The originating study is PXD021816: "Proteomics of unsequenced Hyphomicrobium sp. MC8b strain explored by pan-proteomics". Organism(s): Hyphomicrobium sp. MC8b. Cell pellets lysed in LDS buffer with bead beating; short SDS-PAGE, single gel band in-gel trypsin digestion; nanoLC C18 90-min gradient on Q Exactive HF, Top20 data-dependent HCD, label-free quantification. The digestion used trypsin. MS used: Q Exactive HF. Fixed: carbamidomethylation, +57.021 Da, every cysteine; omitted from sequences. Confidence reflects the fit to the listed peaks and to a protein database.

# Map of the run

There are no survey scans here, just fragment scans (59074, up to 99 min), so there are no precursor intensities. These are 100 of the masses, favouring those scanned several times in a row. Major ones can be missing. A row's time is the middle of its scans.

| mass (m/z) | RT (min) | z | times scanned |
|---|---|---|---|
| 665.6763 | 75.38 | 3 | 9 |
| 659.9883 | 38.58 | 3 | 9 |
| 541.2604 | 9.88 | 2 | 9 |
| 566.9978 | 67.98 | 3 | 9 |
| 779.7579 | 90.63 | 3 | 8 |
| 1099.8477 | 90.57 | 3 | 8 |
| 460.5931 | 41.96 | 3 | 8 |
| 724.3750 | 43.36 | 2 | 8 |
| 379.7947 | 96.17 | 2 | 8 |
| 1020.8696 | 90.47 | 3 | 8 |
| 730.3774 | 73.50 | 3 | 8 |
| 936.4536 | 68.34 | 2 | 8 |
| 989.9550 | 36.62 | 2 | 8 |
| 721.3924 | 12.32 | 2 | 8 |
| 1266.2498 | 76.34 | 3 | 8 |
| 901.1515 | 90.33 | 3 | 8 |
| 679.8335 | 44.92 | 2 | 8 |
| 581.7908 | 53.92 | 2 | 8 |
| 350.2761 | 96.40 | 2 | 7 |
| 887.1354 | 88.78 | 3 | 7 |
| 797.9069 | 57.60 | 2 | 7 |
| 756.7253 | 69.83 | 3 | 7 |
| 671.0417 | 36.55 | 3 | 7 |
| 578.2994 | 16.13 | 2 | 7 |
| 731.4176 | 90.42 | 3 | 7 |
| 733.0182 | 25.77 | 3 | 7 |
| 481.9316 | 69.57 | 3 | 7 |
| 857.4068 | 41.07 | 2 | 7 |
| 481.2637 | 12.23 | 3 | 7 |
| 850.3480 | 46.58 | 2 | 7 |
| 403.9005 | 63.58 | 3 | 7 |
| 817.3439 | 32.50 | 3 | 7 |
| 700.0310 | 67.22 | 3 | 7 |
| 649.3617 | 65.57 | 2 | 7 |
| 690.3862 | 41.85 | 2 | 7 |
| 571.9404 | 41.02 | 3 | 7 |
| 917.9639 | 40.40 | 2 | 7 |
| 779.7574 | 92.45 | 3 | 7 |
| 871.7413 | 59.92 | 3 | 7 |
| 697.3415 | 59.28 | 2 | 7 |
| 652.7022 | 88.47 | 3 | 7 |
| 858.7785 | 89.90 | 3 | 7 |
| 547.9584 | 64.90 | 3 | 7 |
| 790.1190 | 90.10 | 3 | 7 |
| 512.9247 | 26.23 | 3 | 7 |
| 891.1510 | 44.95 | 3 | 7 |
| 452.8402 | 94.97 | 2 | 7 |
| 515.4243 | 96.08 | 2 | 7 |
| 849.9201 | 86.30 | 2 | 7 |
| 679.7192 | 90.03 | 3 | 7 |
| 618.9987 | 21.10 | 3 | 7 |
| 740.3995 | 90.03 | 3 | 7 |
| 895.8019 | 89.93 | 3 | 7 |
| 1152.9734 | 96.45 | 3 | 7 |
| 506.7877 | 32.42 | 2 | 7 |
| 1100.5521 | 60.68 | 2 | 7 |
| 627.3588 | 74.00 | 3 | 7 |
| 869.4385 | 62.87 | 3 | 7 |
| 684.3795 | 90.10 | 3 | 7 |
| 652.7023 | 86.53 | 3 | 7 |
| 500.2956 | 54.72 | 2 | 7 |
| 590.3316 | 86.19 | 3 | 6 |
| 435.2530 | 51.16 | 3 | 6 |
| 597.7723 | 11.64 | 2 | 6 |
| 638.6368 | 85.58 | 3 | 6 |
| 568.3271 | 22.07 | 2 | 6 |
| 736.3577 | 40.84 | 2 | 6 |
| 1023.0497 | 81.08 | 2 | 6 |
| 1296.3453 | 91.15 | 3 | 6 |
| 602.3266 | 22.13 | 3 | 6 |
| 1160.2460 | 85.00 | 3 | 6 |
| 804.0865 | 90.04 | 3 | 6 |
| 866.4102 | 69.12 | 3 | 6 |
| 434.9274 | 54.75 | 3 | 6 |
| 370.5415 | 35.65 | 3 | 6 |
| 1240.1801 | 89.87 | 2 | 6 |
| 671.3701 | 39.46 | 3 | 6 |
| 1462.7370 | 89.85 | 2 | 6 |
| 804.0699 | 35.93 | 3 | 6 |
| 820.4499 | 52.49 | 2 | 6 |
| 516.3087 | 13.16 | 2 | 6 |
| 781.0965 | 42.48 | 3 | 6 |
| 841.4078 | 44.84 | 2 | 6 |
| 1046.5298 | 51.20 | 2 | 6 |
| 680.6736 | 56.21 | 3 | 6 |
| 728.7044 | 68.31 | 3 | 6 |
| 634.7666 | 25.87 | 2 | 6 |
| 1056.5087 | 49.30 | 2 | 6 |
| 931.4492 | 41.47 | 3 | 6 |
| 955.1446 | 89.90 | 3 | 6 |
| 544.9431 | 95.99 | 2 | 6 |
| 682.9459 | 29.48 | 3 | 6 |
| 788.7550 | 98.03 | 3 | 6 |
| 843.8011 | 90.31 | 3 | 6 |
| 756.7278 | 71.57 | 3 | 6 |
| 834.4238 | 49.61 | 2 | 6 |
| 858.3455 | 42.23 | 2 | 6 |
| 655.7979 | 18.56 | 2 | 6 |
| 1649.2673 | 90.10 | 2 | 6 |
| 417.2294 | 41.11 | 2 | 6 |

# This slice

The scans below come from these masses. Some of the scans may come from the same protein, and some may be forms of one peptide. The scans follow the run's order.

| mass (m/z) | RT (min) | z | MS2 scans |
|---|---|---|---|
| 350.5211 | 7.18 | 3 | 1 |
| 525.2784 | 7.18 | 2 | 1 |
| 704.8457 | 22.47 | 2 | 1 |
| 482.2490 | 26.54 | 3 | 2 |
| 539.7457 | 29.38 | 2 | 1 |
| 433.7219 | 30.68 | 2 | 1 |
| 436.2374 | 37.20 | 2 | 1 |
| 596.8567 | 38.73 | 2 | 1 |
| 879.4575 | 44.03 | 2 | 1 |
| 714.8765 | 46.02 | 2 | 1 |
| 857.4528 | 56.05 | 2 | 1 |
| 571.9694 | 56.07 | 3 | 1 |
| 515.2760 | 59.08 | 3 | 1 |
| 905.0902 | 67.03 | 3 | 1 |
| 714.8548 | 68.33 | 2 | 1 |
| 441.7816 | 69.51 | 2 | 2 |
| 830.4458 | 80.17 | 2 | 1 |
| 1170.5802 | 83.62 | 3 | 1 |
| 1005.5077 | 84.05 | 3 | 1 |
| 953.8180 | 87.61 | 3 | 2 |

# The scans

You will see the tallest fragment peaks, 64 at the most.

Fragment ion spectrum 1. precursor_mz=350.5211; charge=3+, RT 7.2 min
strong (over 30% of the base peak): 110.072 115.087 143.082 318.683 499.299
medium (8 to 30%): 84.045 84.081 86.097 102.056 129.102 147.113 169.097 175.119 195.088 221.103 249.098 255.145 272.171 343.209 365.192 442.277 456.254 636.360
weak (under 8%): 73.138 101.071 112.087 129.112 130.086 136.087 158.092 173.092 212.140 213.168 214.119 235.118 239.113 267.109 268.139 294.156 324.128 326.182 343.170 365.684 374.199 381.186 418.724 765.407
Peak annotations: 175.119: y(1) +R | 272.171: y(2) +P | 343.209: y(3) +A | 442.277: y(4) +V | 499.299: y(5) +G | 636.360: y(6) +H | 318.683: y(6)++ | 765.407: y(7) +E | 418.724: y(8)++ +A | 143.082: b(2) +AA | 214.119: b(3) +A | 158.092: y(1)-NH3 | 255.145: y(2)-NH3 | 326.182: y(3)-NH3 | 374.199: y(7)-H2O++ | 115.087: a(2) | 169.097: internal AP | 195.088: internal HG | 239.113: internal EH-CO | 249.098: internal EH-H2O | 267.109: internal EH | 294.156: internal HGV | 324.128: internal EHG | 365.192: internal HGVA | 84.045: imm. E-H2O | 102.056: imm. E | 110.072: imm. H | 112.087: imm. R-NH3
Hits: {"AAAAEHGVAPR": "confident"}
Source protein: Ribonuclease D (rnd, A0A1I7NQD7, Hyphomicrobium facile)

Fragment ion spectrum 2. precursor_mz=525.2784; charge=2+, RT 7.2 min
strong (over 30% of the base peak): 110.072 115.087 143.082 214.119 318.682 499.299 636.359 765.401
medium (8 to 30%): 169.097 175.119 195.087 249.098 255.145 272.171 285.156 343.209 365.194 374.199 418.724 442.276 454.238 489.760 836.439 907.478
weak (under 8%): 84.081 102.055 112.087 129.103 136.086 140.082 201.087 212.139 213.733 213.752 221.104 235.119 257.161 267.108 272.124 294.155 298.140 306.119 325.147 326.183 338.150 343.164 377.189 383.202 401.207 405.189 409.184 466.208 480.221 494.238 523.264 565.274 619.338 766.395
Same neutral mass as scan 1, at another charge and at about the same time. The peaks in common include scan 1's y(2), y(3), y(4), y(5), y(6), y(6)++, y(7) and y(8)++.
Peak annotations: 175.119: y(1) +R | 272.171: y(2) +P | 343.209: y(3) +A | 442.276: y(4) +V | 499.299: y(5) +G | 636.359: y(6) +H | 318.682: y(6)++ | 765.401: y(7) +E | 383.202: y(7)++ | 836.439: y(8) +A | 418.724: y(8)++ | 907.478: y(9) +A | 454.238: y(9)++ | 489.760: y(10)++ +A | 143.082: b(2) +AA | 214.119: b(3) +A | 285.156: b(4) +A | 255.145: y(2)-NH3 | 326.183: y(3)-NH3 | 374.199: y(7)-H2O++ | 115.087: a(2) | 257.161: a(4) | 169.097: internal AP | 195.087: internal HG | 201.087: internal AE | 249.098: internal EH-H2O | 267.108: internal EH | 272.124: internal AAE | 294.155: internal HGV | 343.164: internal AAAE | 365.194: internal HGVA | 409.184: internal AAEH | 102.055: imm. E | 110.072: imm. H | 112.087: imm. R-NH3
Hits: {"AAAAEHGVAPR": "confident"}
Source protein: Ribonuclease D (rnd, A0A1I7NQD7, Hyphomicrobium facile)

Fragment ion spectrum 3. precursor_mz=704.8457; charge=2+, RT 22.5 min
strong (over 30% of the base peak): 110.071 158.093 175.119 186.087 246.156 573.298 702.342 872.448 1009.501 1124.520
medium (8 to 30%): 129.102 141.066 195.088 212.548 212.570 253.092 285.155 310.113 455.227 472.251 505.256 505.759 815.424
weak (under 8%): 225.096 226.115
Peak annotations: 175.119: y(1) +R | 246.156: y(2) +A | 573.298: y(5) +SPE[Methyl] | 702.342: y(6) +E | 815.424: y(7) +I | 872.448: y(8) +G | 1009.501: y(9) +H | 505.256: y(9)++ | 186.087: b(2) +NA | 285.155: b(3) +V | 158.093: a(2) | 195.088: internal HG | 225.096: internal DH-CO | 253.092: internal DH | 310.113: internal DHG | 110.071: imm. H
Hits: {"NAVDHGIESPE[Methyl]AR": "possible", "NAVDHGIE[Methyl]SPEAR": "unlikely"}
Source protein: Chemotaxis protein CheA (HYPDE_38518, N0B8L4, Hyphomicrobium denitrificans), if the peptide is right

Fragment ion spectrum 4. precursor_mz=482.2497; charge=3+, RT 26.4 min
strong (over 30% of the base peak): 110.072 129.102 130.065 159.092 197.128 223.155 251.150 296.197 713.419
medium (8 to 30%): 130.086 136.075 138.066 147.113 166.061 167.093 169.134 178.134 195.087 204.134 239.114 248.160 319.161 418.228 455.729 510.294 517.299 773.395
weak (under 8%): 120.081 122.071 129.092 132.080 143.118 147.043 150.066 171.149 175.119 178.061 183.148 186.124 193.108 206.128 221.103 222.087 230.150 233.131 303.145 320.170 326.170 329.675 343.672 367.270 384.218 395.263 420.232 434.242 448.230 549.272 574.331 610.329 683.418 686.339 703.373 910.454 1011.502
Peak annotations: 147.113: y(1) +K | 248.160: y(2) +T | 434.242: y(3) +W | 549.272: y(4) +D | 239.114: b(2) +TH | 686.339: b(5) +YRQ | 343.672: b(5)++ | 1011.502: b(8) +PID | 129.102: y(1)-H2O | 130.086: y(1)-NH3 | 230.150: y(2)-H2O | 221.103: b(2)-H2O | 326.170: internal PID | 448.230: internal YRQ | 110.072: imm. H | 136.075: imm. Y | 159.092: imm. W
Hits: {"THYRQPIDWTK": "confident"}
Source protein: Cysteine--tRNA ligase (cysS, N0B2X6, Hyphomicrobium denitrificans)

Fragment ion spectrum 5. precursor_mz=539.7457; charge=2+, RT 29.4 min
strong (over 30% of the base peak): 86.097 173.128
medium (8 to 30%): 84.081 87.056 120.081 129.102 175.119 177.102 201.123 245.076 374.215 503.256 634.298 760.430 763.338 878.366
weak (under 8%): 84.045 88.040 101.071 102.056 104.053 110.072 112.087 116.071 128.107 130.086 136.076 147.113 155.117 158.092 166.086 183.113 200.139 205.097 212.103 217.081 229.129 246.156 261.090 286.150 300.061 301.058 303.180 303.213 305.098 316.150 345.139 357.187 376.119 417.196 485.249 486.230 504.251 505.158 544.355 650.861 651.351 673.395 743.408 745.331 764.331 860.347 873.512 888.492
Peak annotations: 175.119: y(1) +R | 246.156: y(2) +A | 303.180: y(3) +G | 374.215: y(4) +A | 503.256: y(5) +E | 634.298: y(6) +M | 763.338: y(7) +E | 878.366: y(8) +D | 201.123: b(2) +SL | 316.150: b(3) +D | 158.092: y(1)-NH3 | 229.129: y(2)-NH3 | 286.150: y(3)-NH3 | 357.187: y(4)-NH3 | 485.249: y(5)-H2O | 486.230: y(5)-NH3 | 745.331: y(7)-H2O | 183.113: b(2)-H2O | 173.128: a(2) | 217.081: internal DE-CO | 245.076: internal DE | 261.090: internal EM | 376.119: internal DEM | 505.158: internal DEME | 84.045: imm. E-H2O | 86.097: imm. L/I | 88.040: imm. D | 102.056: imm. E | 104.053: imm. M | 112.087: imm. R-NH3
Hits: {"SLDEMEAGAR": "confident"}
Source protein: Cysteine--tRNA ligase (cysS, N0B2X6, Hyphomicrobium denitrificans)

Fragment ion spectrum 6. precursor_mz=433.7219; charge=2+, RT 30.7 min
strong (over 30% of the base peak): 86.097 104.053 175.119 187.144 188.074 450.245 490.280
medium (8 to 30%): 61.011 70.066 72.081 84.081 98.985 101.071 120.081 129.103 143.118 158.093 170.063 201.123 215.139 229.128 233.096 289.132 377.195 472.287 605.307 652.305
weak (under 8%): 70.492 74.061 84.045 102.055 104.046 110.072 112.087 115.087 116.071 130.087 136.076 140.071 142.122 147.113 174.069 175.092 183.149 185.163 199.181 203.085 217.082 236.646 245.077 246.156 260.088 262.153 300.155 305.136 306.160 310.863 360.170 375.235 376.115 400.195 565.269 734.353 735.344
Peak annotations: 175.119: y(1) +R | 246.156: y(2) +A | 450.245: y(4) +GF | 565.269: y(5) +D | 652.305: y(6) +S | 215.139: b(2) +TL | 158.093: y(1)-NH3 | 229.128: y(2)-NH3 | 74.061: a(1) | 187.144: a(2) | 201.123: internal LS | 260.088: internal SDG | 86.097: imm. L/I | 112.087: imm. R-NH3 | 120.081: imm. F
Hits: {"TLSDGFAR": "confident"}
Source protein: Ribonuclease D (rnd, A0A1I7NQD7, Hyphomicrobium facile)
Another precursor seems to contribute: MEDIAMR/2 at m/z 433.20, with 306.160: y(2) | 376.115: b(3) | 377.195: y(3) | 490.280: y(4) | 605.307: y(5) | 734.353: y(6)

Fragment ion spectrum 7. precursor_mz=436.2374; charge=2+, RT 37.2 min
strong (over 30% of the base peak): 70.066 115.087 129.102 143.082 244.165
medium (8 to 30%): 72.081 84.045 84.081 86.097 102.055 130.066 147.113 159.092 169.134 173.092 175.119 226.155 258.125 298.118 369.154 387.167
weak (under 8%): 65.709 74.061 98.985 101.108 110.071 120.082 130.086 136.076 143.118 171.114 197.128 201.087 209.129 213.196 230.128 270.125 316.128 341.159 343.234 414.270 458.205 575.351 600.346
Peak annotations: 147.113: y(1) +K | 244.165: y(2) +P | 343.234: y(3) +V | 414.270: y(4) +A | 600.346: y(5) +W | 143.082: b(2) +AA | 458.205: b(4) +EW | 129.102: y(1)-H2O | 130.086: y(1)-NH3 | 226.155: y(2)-H2O | 115.087: a(2) | 143.118: internal AV-CO | 169.134: internal VP-CO | 171.114: internal AV | 173.092: internal AE-CO | 197.128: internal VP | 201.087: internal AE | 230.128: internal WA-CO | 258.125: internal WA | 298.118: internal EW-H2O | 316.128: internal EW | 369.154: internal AEW-H2O | 387.167: internal AEW | 70.066: imm. P | 72.081: imm. V | 84.045: imm. E-H2O | 84.081: imm. K-NH3 | 101.108: imm. K | 102.055: imm. E | 159.092: imm. W
Hits: {"AAEWAVPK": "confident"}
Source protein: Exodeoxyribonuclease 7 large subunit (xseA, A0A1I7NLL0, Hyphomicrobium facile)

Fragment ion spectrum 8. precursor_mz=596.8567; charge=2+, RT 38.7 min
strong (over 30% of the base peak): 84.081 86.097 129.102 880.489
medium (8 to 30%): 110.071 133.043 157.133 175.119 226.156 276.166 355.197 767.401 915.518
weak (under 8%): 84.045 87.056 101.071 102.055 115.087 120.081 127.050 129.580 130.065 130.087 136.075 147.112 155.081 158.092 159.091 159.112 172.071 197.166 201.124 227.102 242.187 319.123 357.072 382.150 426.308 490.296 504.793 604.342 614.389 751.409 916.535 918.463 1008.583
Peak annotations: 175.119: y(1) +R | 276.166: y(2) +T | 490.296: y(4) +TL | 604.342: y(5) +N | 767.401: y(6) +Y | 880.489: y(7) +L | 1008.583: y(8) +K | 504.793: y(8)++ | 426.308: b(4) | 158.092: y(1)-NH3 | 157.133: a(2) | 84.081: imm. K-NH3 | 86.097: imm. L/I | 87.056: imm. N | 136.075: imm. Y
Hits: {"ALKLYNTLTR": "confident"}
Source protein: Cysteine--tRNA ligase (cysS, N0B2X6, Hyphomicrobium denitrificans)

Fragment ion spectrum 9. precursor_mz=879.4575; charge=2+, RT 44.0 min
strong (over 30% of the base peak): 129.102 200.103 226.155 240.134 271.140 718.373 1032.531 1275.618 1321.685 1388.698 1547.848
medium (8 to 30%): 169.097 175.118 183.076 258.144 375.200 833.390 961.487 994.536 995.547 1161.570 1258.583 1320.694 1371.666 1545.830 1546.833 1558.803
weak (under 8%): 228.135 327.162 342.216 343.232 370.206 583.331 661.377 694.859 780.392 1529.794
Peak annotations: 175.118: y(1) +R | 375.200: y(3) +AE | 718.373: y(6) +TIE | 833.390: y(7) +D | 961.487: y(8) +K | 1032.531: y(9) +A | 1161.570: y(10) +E | 1275.618: y(11) +N | 1388.698: y(12) +L | 694.859: y(12)++ | 1558.803: y(14) +AV | 200.103: b(2) +AQ | 271.140: b(3) +A | 370.206: b(4) +V | 1258.583: y(11)-NH3 | 1371.666: y(12)-NH3 | 183.076: b(2)-NH3 | 780.392: b(8)-NH3 | 342.216: a(4) | 228.135: internal LN
Hits: {"AQAVLNEAKDTIEAER": "confident"}

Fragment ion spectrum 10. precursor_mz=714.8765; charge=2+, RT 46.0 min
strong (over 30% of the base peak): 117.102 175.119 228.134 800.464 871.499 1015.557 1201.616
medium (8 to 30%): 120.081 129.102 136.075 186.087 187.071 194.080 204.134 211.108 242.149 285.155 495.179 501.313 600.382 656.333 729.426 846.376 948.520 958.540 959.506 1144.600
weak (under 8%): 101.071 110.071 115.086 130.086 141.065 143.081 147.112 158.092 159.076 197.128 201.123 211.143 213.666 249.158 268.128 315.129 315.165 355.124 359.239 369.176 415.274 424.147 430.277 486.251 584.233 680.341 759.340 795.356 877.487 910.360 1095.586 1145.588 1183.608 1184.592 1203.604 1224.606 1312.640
Peak annotations: 175.119: y(1) +R | 359.239: y(3) +AI | 430.277: y(4) +A | 501.313: y(5) +A | 600.382: y(6) +V | 729.426: y(7) +E | 800.464: y(8) +A | 871.499: y(9) +A | 958.540: y(10) +S | 1015.557: y(11) +G | 1144.600: y(12) +E | 1201.616: y(13) +G | 228.134: b(2) +VQ | 285.155: b(3) +G | 158.092: y(1)-NH3 | 1183.608: y(13)-H2O | 1184.592: y(13)-NH3 | 1312.640: y(14)-NH3 | 656.333: y(14)-H2O++ | 211.108: b(2)-NH3 | 268.128: b(3)-NH3 | 115.086: internal AA-CO | 141.065: internal SA-H2O | 143.081: internal AA | 159.076: internal SA | 186.087: internal QG | 187.071: internal GE | 242.149: internal VAA | 315.129: internal QGE | 101.071: imm. Q
Hits: {"VQGEGSAAEVAAAIR": "confident"}
Source protein: a variant or close relative of Exodeoxyribonuclease 7 large subunit (xseA, A0A1I7NLL0, Hyphomicrobium facile)

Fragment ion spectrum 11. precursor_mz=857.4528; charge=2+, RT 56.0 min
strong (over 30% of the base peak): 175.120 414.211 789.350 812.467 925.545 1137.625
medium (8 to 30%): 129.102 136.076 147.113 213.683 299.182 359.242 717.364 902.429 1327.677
Peak annotations: -
Hits: unknown

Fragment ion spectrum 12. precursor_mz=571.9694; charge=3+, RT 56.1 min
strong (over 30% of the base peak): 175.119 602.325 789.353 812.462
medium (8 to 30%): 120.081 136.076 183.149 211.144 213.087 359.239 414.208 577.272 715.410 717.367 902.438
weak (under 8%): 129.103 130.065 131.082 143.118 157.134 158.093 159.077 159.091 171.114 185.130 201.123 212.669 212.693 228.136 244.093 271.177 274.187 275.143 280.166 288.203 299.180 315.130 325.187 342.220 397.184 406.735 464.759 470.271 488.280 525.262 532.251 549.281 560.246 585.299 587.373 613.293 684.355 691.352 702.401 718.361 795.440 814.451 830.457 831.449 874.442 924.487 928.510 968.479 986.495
Peak annotations: -
Hits: not identified

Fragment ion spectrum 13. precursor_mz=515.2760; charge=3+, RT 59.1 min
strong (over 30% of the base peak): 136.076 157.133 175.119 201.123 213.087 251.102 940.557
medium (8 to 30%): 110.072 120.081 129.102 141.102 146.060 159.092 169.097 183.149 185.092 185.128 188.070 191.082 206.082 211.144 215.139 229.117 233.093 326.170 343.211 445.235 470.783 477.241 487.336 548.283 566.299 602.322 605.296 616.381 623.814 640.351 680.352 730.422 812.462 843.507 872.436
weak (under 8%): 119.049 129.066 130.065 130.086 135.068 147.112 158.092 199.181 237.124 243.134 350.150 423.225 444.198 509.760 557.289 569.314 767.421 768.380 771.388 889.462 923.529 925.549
Peak annotations: -
Hits: no reliable match

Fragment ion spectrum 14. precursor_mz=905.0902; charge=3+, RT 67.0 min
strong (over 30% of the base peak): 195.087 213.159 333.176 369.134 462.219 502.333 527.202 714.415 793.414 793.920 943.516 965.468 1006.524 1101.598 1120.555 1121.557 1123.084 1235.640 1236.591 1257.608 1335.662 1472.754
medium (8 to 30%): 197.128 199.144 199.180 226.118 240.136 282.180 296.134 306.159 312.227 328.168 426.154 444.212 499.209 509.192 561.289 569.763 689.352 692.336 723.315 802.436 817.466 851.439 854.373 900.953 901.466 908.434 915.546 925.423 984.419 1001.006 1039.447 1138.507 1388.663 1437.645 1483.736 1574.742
Peak annotations: 333.176: y(3) +GEK | 462.219: y(4) +E | 561.289: y(5) +V | 689.352: y(6) +Q | 802.436: y(7) +L | 1006.524: y(9) +GF | 1120.555: y(10) +N | 1257.608: y(11) +H | 1388.663: y(12) +M | 1574.742: y(13) +W | 369.134: b(3) +CAH | 426.154: b(4) +G | 527.202: b(5) +T | 723.315: b(7) +PV | 854.373: b(8) +M | 1039.447: b(10) +AN | 1138.507: b(11) +V | 569.763: b(11)++ | 444.212: y(4)-H2O | 509.192: b(5)-H2O | 1437.645: b(13)-H2O | 499.209: a(5) | 296.134: internal HGT | 328.168: internal PVM | 1121.557: y(10) 13C
Hits: {"CAHGTPVMANVWMHNGFLQVEGEK picked at isotope +1": "confident"}
Source protein: Cysteine--tRNA ligase (cysS, N0B2X6, Hyphomicrobium denitrificans)

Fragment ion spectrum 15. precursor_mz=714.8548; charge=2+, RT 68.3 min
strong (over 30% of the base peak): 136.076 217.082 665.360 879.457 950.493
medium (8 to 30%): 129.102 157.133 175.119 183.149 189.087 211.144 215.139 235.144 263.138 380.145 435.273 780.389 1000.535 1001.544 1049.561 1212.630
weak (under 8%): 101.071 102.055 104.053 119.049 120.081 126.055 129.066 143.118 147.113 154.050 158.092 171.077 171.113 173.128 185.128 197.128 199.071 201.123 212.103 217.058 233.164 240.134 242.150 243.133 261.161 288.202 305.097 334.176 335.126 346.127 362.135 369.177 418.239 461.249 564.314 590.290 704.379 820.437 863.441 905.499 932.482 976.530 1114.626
Peak annotations: 175.119: y(1) +R | 288.202: y(2) +L | 435.273: y(3) +F | 564.314: y(4) +E | 665.360: y(5) +T | 780.389: y(6) +D | 879.457: y(7) +V | 950.493: y(8) +A | 1049.561: y(9) +V | 1212.630: y(10) +Y | 217.082: b(2) +SE | 380.145: b(3) +Y | 158.092: y(1)-NH3 | 932.482: y(8)-H2O | 199.071: b(2)-H2O | 362.135: b(3)-H2O | 189.087: a(2) | 143.118: internal VA-CO | 171.113: internal VA | 233.164: internal FL-CO | 235.144: internal YV-CO | 261.161: internal FL | 263.138: internal YV | 334.176: internal YVA | 346.127: internal DTE | 102.055: imm. E | 120.081: imm. F | 136.076: imm. Y
Hits: {"SEYVAVDTEFLR": "confident"}
Source protein: Ribonuclease D (rnd, A0A1I7NQD7, Hyphomicrobium facile)

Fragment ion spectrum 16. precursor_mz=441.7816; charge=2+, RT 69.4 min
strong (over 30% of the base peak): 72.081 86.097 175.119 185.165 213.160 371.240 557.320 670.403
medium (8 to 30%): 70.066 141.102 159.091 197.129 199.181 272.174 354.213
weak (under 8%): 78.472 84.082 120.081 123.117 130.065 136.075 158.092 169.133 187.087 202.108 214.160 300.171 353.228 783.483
Peak annotations: 175.119: y(1) +R | 371.240: y(3) +PV | 557.320: y(4) +W | 670.403: y(5) +L | 783.483: y(6) +L | 213.160: b(2) +VL | 158.092: y(1)-NH3 | 353.228: y(3)-H2O | 354.213: y(3)-NH3 | 185.165: a(2) | 169.133: internal PV-CO | 197.129: internal PV | 272.174: internal LW-CO | 300.171: internal LW | 70.066: imm. P | 72.081: imm. V | 86.097: imm. L/I | 159.091: imm. W
Hits: {"VLLWPVR": "confident"}
Source protein: Exodeoxyribonuclease 7 large subunit (xseA, A0A1I7NLL0, Hyphomicrobium facile)

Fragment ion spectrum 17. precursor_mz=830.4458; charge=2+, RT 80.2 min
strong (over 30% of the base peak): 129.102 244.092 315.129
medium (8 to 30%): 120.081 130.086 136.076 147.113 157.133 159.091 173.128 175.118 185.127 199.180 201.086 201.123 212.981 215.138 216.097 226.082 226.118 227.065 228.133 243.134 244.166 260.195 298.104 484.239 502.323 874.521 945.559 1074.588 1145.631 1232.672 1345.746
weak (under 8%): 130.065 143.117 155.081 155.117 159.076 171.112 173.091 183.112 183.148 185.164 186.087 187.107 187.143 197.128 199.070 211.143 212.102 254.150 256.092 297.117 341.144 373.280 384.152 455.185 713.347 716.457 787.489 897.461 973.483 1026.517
Peak annotations: 147.113: y(1) +K | 260.195: y(2) +L | 373.280: y(3) +L | 502.323: y(4) +E | 716.457: y(6) +TL | 787.489: y(7) +A | 874.521: y(8) +S | 945.559: y(9) +A | 1145.631: y(11) +AE | 1232.672: y(12) +S | 1345.746: y(13) +L | 244.092: b(2) +NE | 315.129: b(3) +A | 129.102: y(1)-H2O | 130.086: y(1)-NH3 | 226.082: b(2)-H2O | 227.065: b(2)-NH3 | 297.117: b(3)-H2O | 298.104: b(3)-NH3 | 216.097: a(2) | 155.081: internal AT-H2O | 157.133: internal AL-CO | 159.076: internal SA | 173.091: internal AT | 173.128: internal LS-CO | 183.112: internal LS-H2O | 185.127: internal AL | 187.143: internal TL-CO | 197.128: internal TL-H2O | 201.086: internal EA | 201.123: internal LS | 215.138: internal TL | 243.134: internal LE
Hits: {"NEALSAEASATLELLK": "confident"}
Source protein: Ribonuclease D (rnd, A0A1I7NQD7, Hyphomicrobium facile)

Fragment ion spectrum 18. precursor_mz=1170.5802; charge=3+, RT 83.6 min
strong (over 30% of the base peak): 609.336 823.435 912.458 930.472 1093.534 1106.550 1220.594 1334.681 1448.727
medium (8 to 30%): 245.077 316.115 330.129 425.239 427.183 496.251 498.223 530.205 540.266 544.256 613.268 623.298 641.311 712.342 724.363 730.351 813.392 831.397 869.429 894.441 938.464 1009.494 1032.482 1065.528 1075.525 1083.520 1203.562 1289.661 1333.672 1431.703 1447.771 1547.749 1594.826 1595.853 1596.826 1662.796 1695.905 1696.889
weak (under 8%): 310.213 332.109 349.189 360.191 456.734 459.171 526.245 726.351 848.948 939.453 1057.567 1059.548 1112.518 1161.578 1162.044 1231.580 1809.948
Peak annotations: 938.464: y(17)++ | 544.256: b(5) | 730.351: b(7) +SV | 831.397: b(8) +T | 930.472: b(9) +V | 1093.534: b(10) +Y | 1289.661: b(12) +PV | 526.245: b(5)-H2O | 613.268: b(6)-H2O | 712.342: b(7)-H2O | 813.392: b(8)-H2O | 912.458: b(9)-H2O | 456.734: b(9)-H2O++ | 1075.525: b(10)-H2O | 310.213: internal PVI | 330.129: internal DVD | 332.109: internal DDT | 360.191: internal VYP | 425.239: internal PVID | 498.223: internal PADVD | 540.266: internal PVIDD | 641.311: internal PVIDDT
Hits: {"HTSFASVTVYPVIDDTIEVDIN[Deamidated]PADVDISFAR picked at isotope +2": "possible", "HTSFASVTVYPVIDDTIEVDINPADVDISFAR picked at isotope +3": "unlikely"}

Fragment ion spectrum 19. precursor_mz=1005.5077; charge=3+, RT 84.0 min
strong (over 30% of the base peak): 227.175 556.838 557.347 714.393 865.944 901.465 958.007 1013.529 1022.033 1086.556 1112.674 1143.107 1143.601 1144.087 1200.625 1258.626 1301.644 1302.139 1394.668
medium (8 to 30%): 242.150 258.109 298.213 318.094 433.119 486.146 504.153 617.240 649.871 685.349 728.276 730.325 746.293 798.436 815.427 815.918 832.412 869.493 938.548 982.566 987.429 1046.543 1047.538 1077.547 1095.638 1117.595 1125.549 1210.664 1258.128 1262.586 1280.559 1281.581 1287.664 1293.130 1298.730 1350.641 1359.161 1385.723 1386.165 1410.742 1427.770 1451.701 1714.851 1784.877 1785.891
Peak annotations: 1112.674: y(9) | 556.838: y(9)++ | 1298.730: y(11) +AN[Deamidated] | 649.871: y(11)++ | 1427.770: y(12) +E | 714.393: y(12)++ | 815.427: y(14)++ +SD | 865.944: y(15)++ +T | 901.465: y(16)++ +A | 958.007: y(17)++ +L | 1022.033: y(18)++ +Q | 1086.556: y(19)++ +E | 1143.107: y(20)++ +L | 1200.625: y(21)++ +D | 1258.128: y(22)++ +D | 1301.644: y(23)++ +S | 1359.161: y(24)++ +D | 1394.668: y(25)++ +A | 227.175: b(2) +II | 298.213: b(3) +A | 730.325: b(7) | 685.349: y(5)-NH3 | 798.436: y(6)-NH3 | 982.566: y(8)-NH3 | 1095.638: y(9)-NH3 | 1210.664: y(10)-NH3 | 1410.742: y(12)-NH3 | 1784.877: y(16)-NH3 | 1013.529: y(18)-NH3++ | 1077.547: y(19)-H2O++ | 1293.130: y(23)-NH3++ | 1350.641: y(24)-NH3++ | 1386.165: y(25)-NH3++ | 242.150: internal QL | 258.109: internal EQ | 318.094: internal DSD | 433.119: internal DSDD | 1143.601: y(20)++ 13C | 1258.626: y(22)++ 13C | 1302.139: y(23)++ 13C | 1785.891: y(16)-NH3 13C
Hits: {"IIADSDDLEQLATSDEAN[Deamidated]ILALQGWRR": "confident"}
Source protein: Ribonuclease D (rnd, A0A1I7NQD7, Hyphomicrobium facile)

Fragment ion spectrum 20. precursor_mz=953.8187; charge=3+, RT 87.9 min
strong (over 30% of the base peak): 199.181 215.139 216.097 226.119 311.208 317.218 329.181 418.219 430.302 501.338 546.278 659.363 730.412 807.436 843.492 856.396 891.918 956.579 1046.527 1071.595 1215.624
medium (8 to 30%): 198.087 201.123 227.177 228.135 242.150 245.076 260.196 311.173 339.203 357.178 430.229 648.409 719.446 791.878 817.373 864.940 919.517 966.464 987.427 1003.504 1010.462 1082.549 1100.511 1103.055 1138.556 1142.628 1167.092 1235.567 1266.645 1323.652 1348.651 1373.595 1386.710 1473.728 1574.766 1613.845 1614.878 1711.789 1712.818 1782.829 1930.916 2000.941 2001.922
Peak annotations: 418.219: y(3) +GWR | 546.278: y(4) +Q | 659.363: y(5) +L | 730.412: y(6) +A | 843.492: y(7) +L | 956.579: y(8) +I | 1071.595: y(9) +N[Deamidated] | 1142.628: y(10) +A | 1386.710: y(12) +DE | 1473.728: y(13) +S | 1574.766: y(14) +T | 227.177: b(2) +II | 1100.511: b(10) | 1266.645: b(12)-H2O | 199.181: a(2)
Hits: {"IIADSDDLEQLATSDEAN[Deamidated]ILALQGWR picked at isotope +1": "probable"}
Source protein: Ribonuclease D (rnd, A0A1I7NQD7, Hyphomicrobium facile)

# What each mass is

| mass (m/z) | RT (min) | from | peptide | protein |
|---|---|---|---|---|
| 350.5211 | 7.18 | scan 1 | AAAAEHGVAPR | rnd |
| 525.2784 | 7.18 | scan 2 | AAAAEHGVAPR | rnd |
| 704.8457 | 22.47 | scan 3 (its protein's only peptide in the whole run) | NAVDHGIESPE[Methyl]AR (only a guess) | Chemotaxis protein CheA (N0B8L4), if the peptide is right (rests on one peptide) |
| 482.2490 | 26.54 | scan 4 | THYRQPIDWTK | cysS |
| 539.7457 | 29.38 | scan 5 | SLDEMEAGAR | cysS |
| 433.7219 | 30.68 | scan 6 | TLSDGFAR | rnd |
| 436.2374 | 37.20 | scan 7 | AAEWAVPK | xseA |
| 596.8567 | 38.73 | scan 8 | ALKLYNTLTR | cysS |
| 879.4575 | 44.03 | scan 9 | AQAVLNEAKDTIEAER | - |
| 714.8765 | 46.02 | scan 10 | VQGEGSAAEVAAAIR | a variant or close relative of xseA |
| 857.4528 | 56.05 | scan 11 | no label | - |
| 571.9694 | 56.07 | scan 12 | no label | - |
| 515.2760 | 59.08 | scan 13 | no label | - |
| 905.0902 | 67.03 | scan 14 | CAHGTPVMANVWMHNGFLQVEGEK picked at isotope +1 | cysS |
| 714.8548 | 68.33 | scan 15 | SEYVAVDTEFLR | rnd |
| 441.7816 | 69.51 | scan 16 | VLLWPVR | xseA |
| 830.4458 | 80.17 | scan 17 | NEALSAEASATLELLK | rnd |
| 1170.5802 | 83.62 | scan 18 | HTSFASVTVYPVIDDTIEVDIN[Deamidated]PADVDISFAR picked at isotope +2 (uncertain) | - |
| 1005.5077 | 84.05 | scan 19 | IIADSDDLEQLATSDEAN[Deamidated]ILALQGWRR | rnd |
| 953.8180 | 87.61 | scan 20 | IIADSDDLEQLATSDEAN[Deamidated]ILALQGWR picked at isotope +1 | rnd |

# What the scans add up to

- Scans 1, 2, 6, 15, 17, 19 and 20: 6 peptides of Ribonuclease D (rnd, A0A1I7NQD7, Hyphomicrobium facile). These scans cover residues 20-31, 261-268, 296-311 and 316-353 of its 384 residues.
- Scans 4, 5, 8 and 14: 4 peptides of Cysteine--tRNA ligase (cysS, N0B2X6, Hyphomicrobium denitrificans). These scans cover residues 21-30, 192-201, 280-303 and 334-344 of its 488 residues.
- Scans 7, 10 and 16: 3 peptides of Exodeoxyribonuclease 7 large subunit (xseA, A0A1I7NLL0, Hyphomicrobium facile) or of its close relatives.